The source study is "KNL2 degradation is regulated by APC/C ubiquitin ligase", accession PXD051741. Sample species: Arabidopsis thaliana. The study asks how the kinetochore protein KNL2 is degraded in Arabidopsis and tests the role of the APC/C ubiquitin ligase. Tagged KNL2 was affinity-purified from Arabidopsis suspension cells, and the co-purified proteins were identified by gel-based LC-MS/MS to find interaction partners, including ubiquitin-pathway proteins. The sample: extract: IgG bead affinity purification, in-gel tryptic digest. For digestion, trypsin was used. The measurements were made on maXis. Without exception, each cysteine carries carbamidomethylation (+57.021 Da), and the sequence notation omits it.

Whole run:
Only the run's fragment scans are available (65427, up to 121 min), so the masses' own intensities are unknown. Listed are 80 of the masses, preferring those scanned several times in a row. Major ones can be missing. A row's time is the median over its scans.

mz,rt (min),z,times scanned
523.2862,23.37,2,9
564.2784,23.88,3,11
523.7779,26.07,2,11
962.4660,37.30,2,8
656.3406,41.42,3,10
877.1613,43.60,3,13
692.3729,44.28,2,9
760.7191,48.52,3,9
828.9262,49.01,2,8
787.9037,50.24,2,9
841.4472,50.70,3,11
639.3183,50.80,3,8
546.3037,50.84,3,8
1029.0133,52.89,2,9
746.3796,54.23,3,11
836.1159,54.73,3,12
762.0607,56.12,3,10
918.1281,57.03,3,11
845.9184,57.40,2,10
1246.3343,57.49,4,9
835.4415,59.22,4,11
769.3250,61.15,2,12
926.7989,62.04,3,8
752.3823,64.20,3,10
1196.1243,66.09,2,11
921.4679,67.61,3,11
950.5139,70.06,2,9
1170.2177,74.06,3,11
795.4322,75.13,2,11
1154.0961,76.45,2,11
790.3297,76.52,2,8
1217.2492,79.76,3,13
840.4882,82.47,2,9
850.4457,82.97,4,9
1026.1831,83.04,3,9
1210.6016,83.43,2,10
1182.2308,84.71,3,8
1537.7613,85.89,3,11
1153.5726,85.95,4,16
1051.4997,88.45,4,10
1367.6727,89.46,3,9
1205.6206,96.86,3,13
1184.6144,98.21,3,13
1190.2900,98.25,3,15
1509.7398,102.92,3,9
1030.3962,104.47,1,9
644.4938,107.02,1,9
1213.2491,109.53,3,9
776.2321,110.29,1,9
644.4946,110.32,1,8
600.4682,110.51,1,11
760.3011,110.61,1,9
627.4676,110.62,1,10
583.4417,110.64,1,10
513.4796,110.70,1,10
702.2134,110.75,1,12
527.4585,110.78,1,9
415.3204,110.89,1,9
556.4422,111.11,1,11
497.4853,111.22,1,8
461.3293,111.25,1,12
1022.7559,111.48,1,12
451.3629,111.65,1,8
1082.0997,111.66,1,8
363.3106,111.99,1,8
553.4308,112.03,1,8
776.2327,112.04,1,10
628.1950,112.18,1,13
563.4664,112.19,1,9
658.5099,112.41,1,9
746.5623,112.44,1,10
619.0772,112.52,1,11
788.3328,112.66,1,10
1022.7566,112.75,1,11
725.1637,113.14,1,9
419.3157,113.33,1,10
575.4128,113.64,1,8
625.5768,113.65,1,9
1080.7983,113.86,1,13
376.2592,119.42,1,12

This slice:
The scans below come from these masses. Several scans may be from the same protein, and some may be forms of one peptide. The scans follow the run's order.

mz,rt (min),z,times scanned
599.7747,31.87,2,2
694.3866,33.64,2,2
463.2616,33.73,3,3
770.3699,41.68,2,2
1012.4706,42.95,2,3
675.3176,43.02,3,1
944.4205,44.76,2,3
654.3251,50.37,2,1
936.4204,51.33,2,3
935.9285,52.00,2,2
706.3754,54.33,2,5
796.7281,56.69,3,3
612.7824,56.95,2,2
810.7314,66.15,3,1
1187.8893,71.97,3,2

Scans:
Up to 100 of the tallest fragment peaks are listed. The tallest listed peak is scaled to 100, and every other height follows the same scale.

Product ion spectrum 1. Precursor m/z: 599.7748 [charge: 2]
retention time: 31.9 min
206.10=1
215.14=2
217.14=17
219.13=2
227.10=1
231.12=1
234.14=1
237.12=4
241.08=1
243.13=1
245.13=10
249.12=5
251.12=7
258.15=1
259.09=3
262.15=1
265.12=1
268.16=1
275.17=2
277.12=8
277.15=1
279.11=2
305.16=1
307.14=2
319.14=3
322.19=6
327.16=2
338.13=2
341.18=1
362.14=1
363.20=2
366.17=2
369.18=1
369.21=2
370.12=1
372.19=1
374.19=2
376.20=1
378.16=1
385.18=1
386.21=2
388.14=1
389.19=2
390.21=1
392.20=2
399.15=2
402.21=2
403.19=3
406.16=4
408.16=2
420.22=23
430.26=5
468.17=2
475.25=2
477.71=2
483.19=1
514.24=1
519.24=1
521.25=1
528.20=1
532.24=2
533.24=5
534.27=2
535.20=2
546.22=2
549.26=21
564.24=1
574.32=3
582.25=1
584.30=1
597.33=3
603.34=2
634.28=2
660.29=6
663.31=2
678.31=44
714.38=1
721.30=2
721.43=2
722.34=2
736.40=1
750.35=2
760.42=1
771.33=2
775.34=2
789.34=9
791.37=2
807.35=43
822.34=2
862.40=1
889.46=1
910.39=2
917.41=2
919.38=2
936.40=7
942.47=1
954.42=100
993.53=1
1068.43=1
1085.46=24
Suggested sequence: IMFEEEGTSR
Probability: 99%
Peak labels: 217.14 -> a2, 241.08 -> internal-EE-H2O, 245.13 -> b2, 249.12 -> internal-FE-CO, 251.12 -> internal-MF-CO, 259.09 -> internal-EE, 262.15 -> y2, 277.12 -> internal-FE, 279.11 -> internal-MF, 363.20 -> y3, 370.12 -> internal-EEE-H2O, 374.19 -> b3-H2O, 388.14 -> internal-EEE, 392.20 -> b3, 402.21 -> y4-H2O, 403.19 -> y4-NH3, 406.16 -> internal-FEE, 408.16 -> internal-MFE, 420.22 -> y4, 477.71 -> y8^2, 521.25 -> b4, 532.24 -> y5-NH3, 549.26 -> y5, 660.29 -> y6-H2O, 678.31 -> y6, 789.34 -> y7-H2O, 807.35 -> y7, 919.38 -> b8-H2O, 936.40 -> y8-H2O, 954.42 -> y8, 1068.43 -> y9-NH3, 1085.46 -> y9

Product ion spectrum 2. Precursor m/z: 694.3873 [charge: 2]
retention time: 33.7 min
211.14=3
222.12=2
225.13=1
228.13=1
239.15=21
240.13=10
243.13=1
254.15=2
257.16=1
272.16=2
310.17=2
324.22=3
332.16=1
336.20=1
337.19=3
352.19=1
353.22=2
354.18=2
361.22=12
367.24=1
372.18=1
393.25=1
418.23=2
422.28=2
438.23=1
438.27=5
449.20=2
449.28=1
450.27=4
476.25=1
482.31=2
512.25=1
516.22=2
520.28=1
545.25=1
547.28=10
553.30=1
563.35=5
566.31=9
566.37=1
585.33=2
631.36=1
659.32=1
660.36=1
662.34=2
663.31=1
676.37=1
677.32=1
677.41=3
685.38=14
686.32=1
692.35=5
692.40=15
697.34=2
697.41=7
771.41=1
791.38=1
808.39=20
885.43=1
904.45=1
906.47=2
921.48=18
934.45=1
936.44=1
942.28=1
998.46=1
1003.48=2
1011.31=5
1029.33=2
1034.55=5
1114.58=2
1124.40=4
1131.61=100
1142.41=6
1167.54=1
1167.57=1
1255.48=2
Suggested sequence: QKPIINFADSVR
Probability: 99%
Peak labels: 211.14 -> internal-PI, 228.13 -> internal-IN, 239.15 -> b2-H2O, 240.13 -> b2-NH3, 257.16 -> b2, 336.20 -> b3-H2O, 337.19 -> b3-NH3, 361.22 -> y3, 438.27 -> internal-PIIN, 449.28 -> b4-H2O, 450.27 -> b4-NH3, 476.25 -> y4, 547.28 -> y5, 563.35 -> b5-NH3, 566.31 -> y10^2, 677.32 -> y6-NH3, 677.41 -> b6-NH3, 685.38 -> p-H2O^2, 808.39 -> y7, 904.45 -> y8-NH3, 921.48 -> y8, 1034.55 -> y9, 1114.58 -> b10, 1131.61 -> y10

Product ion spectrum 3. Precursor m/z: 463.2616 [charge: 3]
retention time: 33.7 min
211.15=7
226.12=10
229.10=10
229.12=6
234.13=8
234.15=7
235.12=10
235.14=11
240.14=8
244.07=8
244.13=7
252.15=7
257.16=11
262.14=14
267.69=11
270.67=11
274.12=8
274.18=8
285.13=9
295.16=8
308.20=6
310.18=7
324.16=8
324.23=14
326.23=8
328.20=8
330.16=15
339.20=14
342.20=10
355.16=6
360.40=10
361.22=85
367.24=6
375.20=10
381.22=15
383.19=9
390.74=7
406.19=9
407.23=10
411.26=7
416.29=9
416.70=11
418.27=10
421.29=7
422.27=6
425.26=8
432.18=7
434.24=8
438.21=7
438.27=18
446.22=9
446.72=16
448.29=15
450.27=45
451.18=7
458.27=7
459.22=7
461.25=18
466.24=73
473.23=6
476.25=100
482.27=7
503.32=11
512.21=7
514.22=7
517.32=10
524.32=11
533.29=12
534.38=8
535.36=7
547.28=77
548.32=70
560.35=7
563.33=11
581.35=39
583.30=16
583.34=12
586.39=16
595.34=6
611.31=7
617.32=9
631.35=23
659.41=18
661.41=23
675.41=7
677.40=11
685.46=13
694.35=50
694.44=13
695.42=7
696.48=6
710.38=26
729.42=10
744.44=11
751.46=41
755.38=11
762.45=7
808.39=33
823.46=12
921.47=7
Same neutral mass as scan 2, at another charge and at about the same time. The peaks in common include scan 2's b2, y3, y4, y5, y7 and y8.
Suggested sequence: QKPIINFADSVR
Probability: 99%
Peak labels: 240.14 -> b2-NH3, 257.16 -> b2, 274.18 -> y2, 324.23 -> internal-PII, 339.20 -> b6-NH3^2, 361.22 -> y3, 375.20 -> internal-INF, 438.27 -> internal-PIIN, 450.27 -> b4-NH3, 459.22 -> y4-NH3, 476.25 -> y4, 547.28 -> y5, 677.40 -> b6-NH3, 694.35 -> y6, 808.39 -> y7, 921.47 -> y8

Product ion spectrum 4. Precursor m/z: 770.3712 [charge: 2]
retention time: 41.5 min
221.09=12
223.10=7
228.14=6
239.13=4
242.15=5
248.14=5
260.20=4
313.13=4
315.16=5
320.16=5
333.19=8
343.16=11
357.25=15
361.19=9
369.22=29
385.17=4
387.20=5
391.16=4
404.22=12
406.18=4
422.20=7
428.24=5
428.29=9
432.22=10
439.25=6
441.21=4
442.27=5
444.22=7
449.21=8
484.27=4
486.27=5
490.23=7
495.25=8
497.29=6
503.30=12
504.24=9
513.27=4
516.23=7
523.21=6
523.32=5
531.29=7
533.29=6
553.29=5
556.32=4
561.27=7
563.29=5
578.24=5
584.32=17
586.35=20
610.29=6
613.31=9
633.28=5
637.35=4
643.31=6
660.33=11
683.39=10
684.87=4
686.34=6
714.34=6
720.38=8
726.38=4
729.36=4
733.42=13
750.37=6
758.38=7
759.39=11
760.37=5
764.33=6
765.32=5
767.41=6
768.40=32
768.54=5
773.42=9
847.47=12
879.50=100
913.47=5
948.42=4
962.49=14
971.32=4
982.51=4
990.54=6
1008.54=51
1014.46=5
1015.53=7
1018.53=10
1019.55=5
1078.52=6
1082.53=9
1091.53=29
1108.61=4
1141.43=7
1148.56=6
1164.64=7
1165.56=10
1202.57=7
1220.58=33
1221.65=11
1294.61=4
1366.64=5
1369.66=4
Suggested sequence: YGVEEN[+0.9840]NFGTAPLK
Probability: 85%
Not ruled out: YGVEENN[+0.9840]FGTAPLK (10%)
The doubt is over which residue is modified.
Peak labels, taking the likeliest candidate: 221.09 -> b2, 260.20 -> y2, 320.16 -> b3, 357.25 -> y3, 428.29 -> y4, 449.21 -> b4, 578.24 -> b5, 586.35 -> y6, 660.33 -> y12^2, 733.42 -> y7, 847.47 -> y8, 962.49 -> y9, 1091.53 -> y10, 1202.57 -> y11-H2O, 1220.58 -> y11

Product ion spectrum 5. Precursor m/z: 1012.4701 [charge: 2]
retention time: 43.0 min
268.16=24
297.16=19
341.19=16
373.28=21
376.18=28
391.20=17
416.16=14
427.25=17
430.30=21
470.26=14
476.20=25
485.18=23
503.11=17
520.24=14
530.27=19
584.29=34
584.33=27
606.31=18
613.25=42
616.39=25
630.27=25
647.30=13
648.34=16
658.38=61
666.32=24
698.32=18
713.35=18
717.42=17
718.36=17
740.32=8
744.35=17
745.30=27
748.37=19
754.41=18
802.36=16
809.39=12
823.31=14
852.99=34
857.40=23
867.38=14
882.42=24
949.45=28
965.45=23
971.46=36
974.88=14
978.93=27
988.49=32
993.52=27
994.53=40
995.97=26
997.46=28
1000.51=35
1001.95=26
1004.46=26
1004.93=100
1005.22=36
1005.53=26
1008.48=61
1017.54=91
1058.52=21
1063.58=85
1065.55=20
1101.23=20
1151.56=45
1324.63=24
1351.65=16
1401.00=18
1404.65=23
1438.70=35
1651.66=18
Suggested sequence: SEETESEEEKETWGLLK
Probability: 90%
Peak labels: 373.28 -> y3, 430.30 -> y4, 616.39 -> y5, 717.42 -> y6, 1651.66 -> b14

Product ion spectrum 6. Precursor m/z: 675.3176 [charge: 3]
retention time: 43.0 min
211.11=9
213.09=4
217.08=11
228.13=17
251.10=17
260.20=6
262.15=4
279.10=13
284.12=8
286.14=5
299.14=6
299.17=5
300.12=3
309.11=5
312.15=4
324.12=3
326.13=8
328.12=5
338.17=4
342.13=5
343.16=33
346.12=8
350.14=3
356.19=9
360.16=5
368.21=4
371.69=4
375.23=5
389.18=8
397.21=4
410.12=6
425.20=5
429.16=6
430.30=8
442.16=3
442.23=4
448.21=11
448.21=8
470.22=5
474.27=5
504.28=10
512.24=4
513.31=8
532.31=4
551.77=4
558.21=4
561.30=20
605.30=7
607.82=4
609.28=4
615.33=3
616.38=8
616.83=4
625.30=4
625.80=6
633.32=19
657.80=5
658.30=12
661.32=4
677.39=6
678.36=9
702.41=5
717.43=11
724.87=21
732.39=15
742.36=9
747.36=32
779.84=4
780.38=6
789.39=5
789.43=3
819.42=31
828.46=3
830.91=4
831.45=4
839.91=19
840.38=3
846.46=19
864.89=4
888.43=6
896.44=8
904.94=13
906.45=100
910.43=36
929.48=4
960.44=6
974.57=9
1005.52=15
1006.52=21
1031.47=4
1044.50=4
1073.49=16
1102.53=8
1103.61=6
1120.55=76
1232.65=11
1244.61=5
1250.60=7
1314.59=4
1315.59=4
The same neutral mass as scan 5, at another charge and at about the same time. Shared peaks include scan 5's y4, y5 and y6.
Suggested sequence: SEETESEEEKETWGLLK
Probability: 99%
Peak labels: 217.08 -> b2, 260.20 -> y2, 328.12 -> b3-H2O, 346.12 -> b3, 429.16 -> b4-H2O, 430.30 -> y4, 558.21 -> b5-H2O, 607.82 -> y10-H2O^2, 616.38 -> y5, 616.83 -> y10^2, 717.43 -> y6, 724.87 -> y12^2, 780.38 -> y13-H2O^2, 789.39 -> y13^2, 828.46 -> y7-H2O, 830.91 -> y14-H2O^2, 839.91 -> y14^2, 960.44 -> y16-NH3^2, 974.57 -> y8, 1103.61 -> y9, 1232.65 -> y10
Probable second peptide in the scan: NLDVSSVEEISR (2+, m/z 674.34): 228.13 -> b2, 262.15 -> y2, 343.16 -> b3, 375.23 -> y3, 442.23 -> b4, 504.28 -> y4, 633.32 -> y5, 732.39 -> y6, 819.42 -> y7, 906.45 -> y8, 1005.52 -> y9, 1120.55 -> y10

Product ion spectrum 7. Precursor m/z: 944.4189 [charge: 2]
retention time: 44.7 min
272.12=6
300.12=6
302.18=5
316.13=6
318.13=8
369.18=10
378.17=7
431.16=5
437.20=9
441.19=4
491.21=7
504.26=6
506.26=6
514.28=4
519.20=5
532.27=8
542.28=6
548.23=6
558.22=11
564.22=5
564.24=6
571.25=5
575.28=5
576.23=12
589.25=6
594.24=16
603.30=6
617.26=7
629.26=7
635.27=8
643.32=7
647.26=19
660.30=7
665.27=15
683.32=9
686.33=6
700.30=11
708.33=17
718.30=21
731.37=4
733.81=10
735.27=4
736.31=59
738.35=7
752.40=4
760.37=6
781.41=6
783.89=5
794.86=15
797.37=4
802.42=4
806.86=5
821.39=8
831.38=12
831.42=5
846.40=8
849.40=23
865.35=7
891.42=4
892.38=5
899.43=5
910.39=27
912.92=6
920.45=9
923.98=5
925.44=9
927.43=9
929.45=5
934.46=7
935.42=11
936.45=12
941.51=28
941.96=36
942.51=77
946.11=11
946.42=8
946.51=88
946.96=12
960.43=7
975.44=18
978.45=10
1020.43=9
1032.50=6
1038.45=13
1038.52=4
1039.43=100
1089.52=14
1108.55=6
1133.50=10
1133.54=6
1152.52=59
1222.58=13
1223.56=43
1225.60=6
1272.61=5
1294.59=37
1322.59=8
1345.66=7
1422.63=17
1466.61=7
Suggested sequence: TSEFEAAIEN[+0.9840]GDM[+15.9949]TSLR
Probability: 85%
Peak labels: 272.12 -> internal-EAA, 300.12 -> b3-H2O, 318.13 -> b3, 576.23 -> b5-H2O, 594.24 -> b5, 647.26 -> b6-H2O, 665.27 -> b6, 718.30 -> b7-H2O, 731.37 -> y7-CH4SO, 736.31 -> b7, 738.35 -> y6, 831.38 -> b8-H2O, 846.40 -> y8-CH4SO, 849.40 -> b8, 892.38 -> y8-H2O, 910.39 -> y8, 935.42 -> p-H2O^2, 960.43 -> b9-H2O, 975.44 -> y9-CH4SO, 978.45 -> b9, 1039.43 -> y9, 1152.52 -> y10, 1223.56 -> y11, 1294.59 -> y12

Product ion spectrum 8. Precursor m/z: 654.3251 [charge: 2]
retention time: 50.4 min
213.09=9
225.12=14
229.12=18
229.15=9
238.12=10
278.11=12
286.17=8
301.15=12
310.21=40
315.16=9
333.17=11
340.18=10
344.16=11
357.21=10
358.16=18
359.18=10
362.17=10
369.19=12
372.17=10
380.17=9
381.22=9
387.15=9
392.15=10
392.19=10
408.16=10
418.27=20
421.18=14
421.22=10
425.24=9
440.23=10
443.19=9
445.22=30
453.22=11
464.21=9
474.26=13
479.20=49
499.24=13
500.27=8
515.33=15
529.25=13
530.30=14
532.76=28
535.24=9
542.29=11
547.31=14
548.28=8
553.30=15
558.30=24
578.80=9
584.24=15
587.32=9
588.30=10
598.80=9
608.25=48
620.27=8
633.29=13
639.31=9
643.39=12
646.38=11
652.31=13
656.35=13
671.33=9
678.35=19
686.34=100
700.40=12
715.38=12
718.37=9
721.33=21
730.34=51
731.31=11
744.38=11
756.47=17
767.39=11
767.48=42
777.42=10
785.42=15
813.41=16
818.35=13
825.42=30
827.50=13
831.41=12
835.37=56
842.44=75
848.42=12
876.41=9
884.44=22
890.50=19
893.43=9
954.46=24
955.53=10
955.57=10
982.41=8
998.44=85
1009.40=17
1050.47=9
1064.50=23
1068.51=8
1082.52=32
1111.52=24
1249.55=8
Suggested sequence: [+26.0157]-IGIYNIEGCSR
Probability: 85%
Peak labels: 310.21 -> b3, 479.20 -> y4, 587.32 -> b5, 608.25 -> y5, 700.40 -> b6, 721.33 -> y6, 818.35 -> y7-NH3, 835.37 -> y7, 998.44 -> y8, 1111.52 -> y9

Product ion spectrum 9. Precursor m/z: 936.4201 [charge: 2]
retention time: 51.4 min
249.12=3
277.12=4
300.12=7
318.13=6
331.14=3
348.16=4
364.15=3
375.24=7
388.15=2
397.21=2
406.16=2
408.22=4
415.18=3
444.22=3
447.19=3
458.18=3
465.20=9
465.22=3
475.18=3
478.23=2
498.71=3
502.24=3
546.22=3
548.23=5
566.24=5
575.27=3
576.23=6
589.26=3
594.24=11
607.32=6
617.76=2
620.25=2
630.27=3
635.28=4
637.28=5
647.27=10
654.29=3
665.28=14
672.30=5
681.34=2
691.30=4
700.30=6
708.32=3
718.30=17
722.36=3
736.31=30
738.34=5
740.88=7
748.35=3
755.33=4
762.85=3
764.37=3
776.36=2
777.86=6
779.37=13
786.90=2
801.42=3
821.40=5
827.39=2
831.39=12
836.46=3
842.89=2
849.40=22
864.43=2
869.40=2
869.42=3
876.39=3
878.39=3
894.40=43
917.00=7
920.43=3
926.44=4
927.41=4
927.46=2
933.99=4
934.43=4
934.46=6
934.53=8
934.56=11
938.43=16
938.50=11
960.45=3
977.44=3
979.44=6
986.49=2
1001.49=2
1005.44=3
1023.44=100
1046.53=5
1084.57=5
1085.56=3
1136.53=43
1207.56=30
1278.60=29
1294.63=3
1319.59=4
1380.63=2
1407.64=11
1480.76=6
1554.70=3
Compared with scan 7, the neutral mass is about 16.00 Da lighter. Recurring here: scan 7's b3, b5, b6, b7 and b8. Shifted by that mass: scan 7's y8 to 894.40, y9 to 1023.44, y10 to 1136.53, y11 to 1207.56, y12 to 1278.60.
Suggested sequence: TSEFEAAIEN[+0.9840]GDMTSLR
Probability: 99%
Peak labels: 249.12 -> internal-EF-CO, 277.12 -> internal-EF, 300.12 -> b3-H2O, 318.13 -> b3, 348.16 -> internal-FEA, 364.15 -> internal-SEF, 375.24 -> y3, 415.18 -> internal-IEN[+0.9840]G, 447.19 -> b4-H2O, 465.20 -> b4, 566.24 -> a5, 576.23 -> b5-H2O, 594.24 -> b5, 607.32 -> y5, 637.28 -> a6, 647.27 -> b6-H2O, 665.28 -> b6, 708.32 -> a7, 718.30 -> b7-H2O, 736.31 -> b7, 777.86 -> y14^2, 779.37 -> y7, 821.40 -> a8, 831.39 -> b8-H2O, 849.40 -> b8, 876.39 -> y8-H2O, 894.40 -> y8, 927.41 -> p-H2O^2, 1005.44 -> y9-H2O, 1023.44 -> y9, 1136.53 -> y10, 1207.56 -> y11, 1278.60 -> y12, 1407.64 -> y13, 1554.70 -> y14

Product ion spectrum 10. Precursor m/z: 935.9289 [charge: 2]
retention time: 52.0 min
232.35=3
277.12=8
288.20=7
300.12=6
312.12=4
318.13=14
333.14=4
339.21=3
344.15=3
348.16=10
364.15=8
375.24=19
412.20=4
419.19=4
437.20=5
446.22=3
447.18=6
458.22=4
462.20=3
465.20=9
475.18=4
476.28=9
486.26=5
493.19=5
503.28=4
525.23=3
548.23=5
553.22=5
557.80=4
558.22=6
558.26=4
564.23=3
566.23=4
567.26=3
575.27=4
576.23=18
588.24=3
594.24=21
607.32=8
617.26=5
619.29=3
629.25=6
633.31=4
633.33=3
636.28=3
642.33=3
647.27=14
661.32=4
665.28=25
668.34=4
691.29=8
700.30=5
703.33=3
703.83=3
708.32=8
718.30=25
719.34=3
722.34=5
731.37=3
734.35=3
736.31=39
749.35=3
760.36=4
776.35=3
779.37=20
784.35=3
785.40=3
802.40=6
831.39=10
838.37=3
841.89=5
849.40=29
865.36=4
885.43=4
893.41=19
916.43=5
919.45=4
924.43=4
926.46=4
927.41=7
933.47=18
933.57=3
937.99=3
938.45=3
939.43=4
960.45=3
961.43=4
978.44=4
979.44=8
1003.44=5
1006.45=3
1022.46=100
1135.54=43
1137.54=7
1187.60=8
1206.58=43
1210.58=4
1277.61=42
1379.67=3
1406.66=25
Relative to scan 9, this peptide measures about 0.98 Da lighter. The peaks in common include that scan's b4, b5, b6, b7, b8, y3, y5 and y7. Shifted by that mass: scan 9's y8 to 893.41, y9 to 1022.46, y10 to 1135.54, y11 to 1206.58, y12 to 1277.61.
Suggested sequence: TSEFEAAIENGDMTSLR
Probability: 99%
Peak labels: 277.12 -> internal-EF, 288.20 -> y2, 300.12 -> b3-H2O, 318.13 -> b3, 348.16 -> internal-FEA, 364.15 -> internal-SEF, 375.24 -> y3, 419.19 -> internal-FEAA, 437.20 -> a4, 465.20 -> b4, 476.28 -> y4, 493.19 -> internal-SEFE, 576.23 -> b5-H2O, 594.24 -> b5, 607.32 -> y5, 647.27 -> b6-H2O, 665.28 -> b6, 703.83 -> y13^2, 708.32 -> a7, 718.30 -> b7-H2O, 722.34 -> y6, 736.31 -> b7, 779.37 -> y7, 831.39 -> b8-H2O, 841.89 -> y15^2, 849.40 -> b8, 893.41 -> y8, 927.41 -> p-NH3^2, 960.45 -> b9-H2O, 978.44 -> b9, 1022.46 -> y9, 1135.54 -> y10, 1206.58 -> y11, 1277.61 -> y12, 1406.66 -> y13

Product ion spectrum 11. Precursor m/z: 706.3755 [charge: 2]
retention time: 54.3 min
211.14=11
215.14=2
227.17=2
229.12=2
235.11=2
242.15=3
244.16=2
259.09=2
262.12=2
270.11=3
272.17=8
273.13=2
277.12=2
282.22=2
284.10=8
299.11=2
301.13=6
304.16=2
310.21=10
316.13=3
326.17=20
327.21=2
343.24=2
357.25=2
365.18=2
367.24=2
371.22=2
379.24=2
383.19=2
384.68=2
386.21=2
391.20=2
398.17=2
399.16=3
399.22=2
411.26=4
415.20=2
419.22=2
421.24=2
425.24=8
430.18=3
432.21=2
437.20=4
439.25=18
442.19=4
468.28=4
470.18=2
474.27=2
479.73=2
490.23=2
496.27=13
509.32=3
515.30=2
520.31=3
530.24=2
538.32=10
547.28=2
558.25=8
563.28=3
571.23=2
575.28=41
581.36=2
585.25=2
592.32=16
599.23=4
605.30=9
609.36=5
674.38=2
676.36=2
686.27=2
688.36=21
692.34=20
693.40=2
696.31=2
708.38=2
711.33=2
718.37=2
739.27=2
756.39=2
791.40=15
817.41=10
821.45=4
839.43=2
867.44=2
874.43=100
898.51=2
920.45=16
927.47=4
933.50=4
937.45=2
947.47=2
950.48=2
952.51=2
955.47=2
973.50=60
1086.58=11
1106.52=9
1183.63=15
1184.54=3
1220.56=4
Suggested sequence: DLPLVGEIPSSER
Probability: 99%
Peak labels: 211.14 -> internal-LP, 229.12 -> b2, 304.16 -> y2, 310.21 -> internal-PLV, 326.17 -> b3, 367.24 -> internal-PLVG, 399.22 -> internal-LVGE, 411.26 -> a4, 439.25 -> b4, 496.27 -> internal-PLVGE, 520.31 -> b5-H2O, 538.32 -> b5, 558.25 -> y5-NH3, 575.28 -> y5, 592.32 -> y11^2, 609.36 -> internal-PLVGEI, 688.36 -> y6, 817.41 -> y7, 874.43 -> y8, 973.50 -> y9, 1086.58 -> y10, 1183.63 -> y11

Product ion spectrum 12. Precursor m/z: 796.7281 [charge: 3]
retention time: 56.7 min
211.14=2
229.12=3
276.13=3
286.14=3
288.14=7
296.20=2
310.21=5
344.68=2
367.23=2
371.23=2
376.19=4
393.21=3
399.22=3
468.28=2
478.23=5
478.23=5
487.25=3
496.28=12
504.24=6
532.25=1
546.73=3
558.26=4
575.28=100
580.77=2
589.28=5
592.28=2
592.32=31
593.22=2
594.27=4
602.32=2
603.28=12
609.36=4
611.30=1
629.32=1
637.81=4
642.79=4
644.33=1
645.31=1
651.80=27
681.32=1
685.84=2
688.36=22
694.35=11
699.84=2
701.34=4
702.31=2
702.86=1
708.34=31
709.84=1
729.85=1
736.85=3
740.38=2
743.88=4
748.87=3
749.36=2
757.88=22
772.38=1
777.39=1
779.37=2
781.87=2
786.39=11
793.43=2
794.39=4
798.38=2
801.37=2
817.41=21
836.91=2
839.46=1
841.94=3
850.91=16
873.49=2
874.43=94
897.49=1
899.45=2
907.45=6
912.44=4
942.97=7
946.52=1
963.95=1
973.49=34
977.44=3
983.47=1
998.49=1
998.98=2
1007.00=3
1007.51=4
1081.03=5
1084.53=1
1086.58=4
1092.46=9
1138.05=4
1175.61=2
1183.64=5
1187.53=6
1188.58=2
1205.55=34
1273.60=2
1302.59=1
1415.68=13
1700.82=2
Against scan 11, the neutral mass is about 976.43 Da heavier. The peaks in common include that scan's y5, y6, y7, y8, y9, y10, y11 and y11^2. Moved by the same mass: that scan's b2 to 1205.55 (b10 here), b3 to 1302.59 (b11 here), b4 to 1415.68 (b12 here).
Suggested sequence: LDFQSDDRDLPLVGEIPSSER
Probability: 99%
Peak labels: 211.14 -> internal-LP, 229.12 -> b2, 276.13 -> internal-FQ, 286.14 -> internal-VGE, 288.14 -> y5^2, 310.21 -> internal-PLV, 344.68 -> y6^2, 367.23 -> internal-PLVG, 376.19 -> b3, 399.22 -> internal-LVGE, 478.23 -> y4, 487.25 -> y9^2, 496.28 -> internal-PLVGE, 504.24 -> b4, 546.73 -> b9^2, 558.26 -> y5-NH3, 575.28 -> y5, 592.32 -> y11^2, 594.27 -> b10-H2O^2, 603.28 -> b10^2, 609.36 -> internal-PLVGEI, 642.79 -> b11-H2O^2, 651.80 -> b11^2, 688.36 -> y6, 708.34 -> b12^2, 748.87 -> b13-H2O^2, 749.36 -> b13-NH3^2, 757.88 -> b13^2, 777.39 -> b14-H2O^2, 786.39 -> b14^2, 817.41 -> y7, 841.94 -> y15^2, 850.91 -> b15^2, 874.43 -> y8, 899.45 -> y16^2, 907.45 -> b16^2, 942.97 -> y17^2, 973.49 -> y9, 977.44 -> b8, 998.49 -> y18-NH3^2, 998.98 -> y18-NH3^2 iso1, 1007.00 -> y18^2, 1007.51 -> y18^2 iso1, 1086.58 -> y10, 1092.46 -> b9, 1138.05 -> y20^2, 1183.64 -> y11, 1187.53 -> b10-H2O, 1205.55 -> b10, 1302.59 -> b11, 1415.68 -> b12, 1700.82 -> b15

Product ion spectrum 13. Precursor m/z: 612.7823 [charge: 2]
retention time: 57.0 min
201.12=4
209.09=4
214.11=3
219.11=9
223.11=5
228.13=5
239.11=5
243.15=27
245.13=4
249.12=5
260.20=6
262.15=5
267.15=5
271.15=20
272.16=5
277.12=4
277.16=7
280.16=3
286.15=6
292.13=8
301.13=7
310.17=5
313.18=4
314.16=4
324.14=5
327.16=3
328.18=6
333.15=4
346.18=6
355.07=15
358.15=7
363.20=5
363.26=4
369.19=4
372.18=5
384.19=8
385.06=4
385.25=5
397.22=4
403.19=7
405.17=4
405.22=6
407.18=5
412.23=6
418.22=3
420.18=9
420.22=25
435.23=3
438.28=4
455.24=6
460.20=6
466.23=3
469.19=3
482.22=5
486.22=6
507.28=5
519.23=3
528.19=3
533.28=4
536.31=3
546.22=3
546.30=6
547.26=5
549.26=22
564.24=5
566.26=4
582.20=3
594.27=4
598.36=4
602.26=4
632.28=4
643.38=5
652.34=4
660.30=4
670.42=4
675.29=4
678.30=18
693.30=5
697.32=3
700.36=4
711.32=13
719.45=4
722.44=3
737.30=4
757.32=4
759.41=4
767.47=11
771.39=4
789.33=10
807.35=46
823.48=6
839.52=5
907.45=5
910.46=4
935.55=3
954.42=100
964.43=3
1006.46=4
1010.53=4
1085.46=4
Relative to scan 1, this peptide measures about 26.01 Da heavier. Recurring here: that scan's y2, y3, y4, y5, y6, y7, y8 and y9. Moved by the same mass: scan 1's b2 to 271.15, b3 to 418.22, b4 to 547.26.
Suggested sequence: [+26.0157]-IMFEEEGTSR
Probability: 85%
Peak labels: 243.15 -> a2, 245.13 -> y2-NH3, 262.15 -> y2, 271.15 -> b2, 277.12 -> internal-FE, 346.18 -> y3-NH3, 363.20 -> y3, 403.19 -> y4-NH3, 418.22 -> b3, 420.22 -> y4, 469.19 -> y8-NH3^2, 547.26 -> b4, 549.26 -> y5, 660.30 -> y6-H2O, 678.30 -> y6, 789.33 -> y7-H2O, 807.35 -> y7, 954.42 -> y8, 1085.46 -> y9

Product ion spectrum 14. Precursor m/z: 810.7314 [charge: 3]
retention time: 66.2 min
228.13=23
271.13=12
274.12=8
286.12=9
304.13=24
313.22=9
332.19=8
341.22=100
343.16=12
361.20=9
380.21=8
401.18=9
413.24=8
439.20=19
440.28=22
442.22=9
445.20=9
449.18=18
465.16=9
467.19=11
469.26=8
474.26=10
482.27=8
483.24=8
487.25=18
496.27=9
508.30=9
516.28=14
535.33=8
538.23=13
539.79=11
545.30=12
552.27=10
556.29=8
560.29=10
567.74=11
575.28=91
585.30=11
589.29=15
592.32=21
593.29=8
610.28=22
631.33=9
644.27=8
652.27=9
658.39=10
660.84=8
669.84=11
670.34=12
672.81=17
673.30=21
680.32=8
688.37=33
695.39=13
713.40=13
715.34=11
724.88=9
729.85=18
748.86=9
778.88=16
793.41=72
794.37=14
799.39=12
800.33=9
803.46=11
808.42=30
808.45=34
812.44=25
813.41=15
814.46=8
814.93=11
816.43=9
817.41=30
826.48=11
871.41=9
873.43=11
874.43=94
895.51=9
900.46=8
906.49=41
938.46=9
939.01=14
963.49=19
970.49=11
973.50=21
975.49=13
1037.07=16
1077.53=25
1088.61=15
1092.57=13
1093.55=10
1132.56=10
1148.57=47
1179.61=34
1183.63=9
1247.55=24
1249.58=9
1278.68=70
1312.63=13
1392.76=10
Suggested sequence: [+42.0106]-LDFQSDDRDLPLVGEIPSSER
Probability: 35%
Peak labels: 271.13 -> b2, 482.27 -> internal-RDLP, 487.25 -> y9^2, 567.74 -> b9^2, 575.28 -> y5, 592.32 -> y11^2, 672.81 -> b11^2, 673.30 -> b11^2 iso1, 688.37 -> y6, 778.88 -> b13^2, 799.39 -> y7-H2O, 817.41 -> y7, 874.43 -> y8, 973.50 -> y9, 1183.63 -> y11, 1247.55 -> b10

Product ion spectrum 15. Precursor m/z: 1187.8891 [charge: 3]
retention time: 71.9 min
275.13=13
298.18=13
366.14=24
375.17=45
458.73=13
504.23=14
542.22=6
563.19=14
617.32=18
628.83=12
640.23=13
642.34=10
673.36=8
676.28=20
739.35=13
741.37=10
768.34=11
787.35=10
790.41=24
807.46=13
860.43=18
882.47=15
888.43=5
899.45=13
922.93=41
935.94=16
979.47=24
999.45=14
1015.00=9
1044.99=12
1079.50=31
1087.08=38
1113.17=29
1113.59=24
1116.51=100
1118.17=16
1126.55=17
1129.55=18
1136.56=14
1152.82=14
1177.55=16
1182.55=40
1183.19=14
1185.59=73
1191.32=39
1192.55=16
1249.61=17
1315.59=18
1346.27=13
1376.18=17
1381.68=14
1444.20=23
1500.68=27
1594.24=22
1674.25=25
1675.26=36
Suggested sequence: TICWDTNTAEIVAELPAGNNWNFDVHWYPK
Probability: 60%
Peak labels: 375.17 -> b3, 563.19 -> internal-CWDT, 676.28 -> b5, 922.93 -> y15^2, 979.47 -> y16^2, 1079.50 -> y18^2, 1116.51 -> y28^3, 1185.59 -> y20^2, 1594.24 -> y27^2, 1674.25 -> y28^2

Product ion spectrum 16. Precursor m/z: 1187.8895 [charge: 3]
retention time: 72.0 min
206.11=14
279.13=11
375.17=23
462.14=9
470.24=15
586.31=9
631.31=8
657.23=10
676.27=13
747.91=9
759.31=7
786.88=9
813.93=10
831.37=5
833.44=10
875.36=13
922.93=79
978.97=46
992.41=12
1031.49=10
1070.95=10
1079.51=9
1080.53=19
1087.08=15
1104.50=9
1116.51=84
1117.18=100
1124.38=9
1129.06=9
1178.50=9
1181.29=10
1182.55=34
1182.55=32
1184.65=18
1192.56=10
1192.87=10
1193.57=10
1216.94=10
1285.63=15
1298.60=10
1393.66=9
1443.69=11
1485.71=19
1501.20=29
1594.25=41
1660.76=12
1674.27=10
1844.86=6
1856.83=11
Suggested sequence: TICWDTNTAEIVAELPAGNNWNFDVHWYPK
Probability: 90%
Peak labels: 375.17 -> b3, 462.14 -> internal-CWD, 676.27 -> b5, 759.31 -> b6-H2O, 922.93 -> y15^2, 992.41 -> b8, 1079.51 -> y18^2, 1116.51 -> y28^3, 1129.06 -> y19^2, 1285.63 -> y22^2, 1443.69 -> y25^2, 1501.20 -> y26^2, 1594.25 -> y27^2, 1674.27 -> y28^2, 1844.86 -> y15

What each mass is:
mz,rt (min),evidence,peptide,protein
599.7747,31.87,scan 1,IMFEEEGTSR,SEC31B
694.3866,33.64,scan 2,QKPIINFADSVR,SEC31B
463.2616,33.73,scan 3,QKPIINFADSVR,SEC31B
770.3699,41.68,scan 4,YGVEEN[+0.9840]NFGTAPLK (site uncertain),SEC31B
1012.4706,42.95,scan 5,SEETESEEEKETWGLLK,SEC31B
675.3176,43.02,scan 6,SEETESEEEKETWGLLK,SEC31B
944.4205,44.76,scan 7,TSEFEAAIEN[+0.9840]GDM[+15.9949]TSLR,SEC31B
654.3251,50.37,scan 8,[+26.0157]-IGIYNIEGCSR,SEC31B
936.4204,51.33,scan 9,TSEFEAAIEN[+0.9840]GDMTSLR,SEC31B
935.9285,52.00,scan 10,TSEFEAAIENGDMTSLR,SEC31B
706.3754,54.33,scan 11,DLPLVGEIPSSER,SEC31B
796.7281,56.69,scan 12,LDFQSDDRDLPLVGEIPSSER,SEC31B
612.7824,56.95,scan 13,[+26.0157]-IMFEEEGTSR,SEC31B
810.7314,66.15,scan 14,[+42.0106]-LDFQSDDRDLPLVGEIPSSER (only a guess),"SEC31B, if the peptide is right"
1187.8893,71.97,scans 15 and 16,TICWDTNTAEIVAELPAGNNWNFDVHWYPK,SEC31B

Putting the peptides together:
- Scans 1, 2, 3, 4, 5, 6, 7, 8, 9, 10, 11, 12, 13 and 16: 9 peptides of Protein transport protein SEC31 homolog B (SEC31B, Q8L611). These scans cover residues 46-66, 205-216, 288-317, 331-355, 408-424 and 431-457 of its 1104 residues. Scans 14 and 15 may belong here too.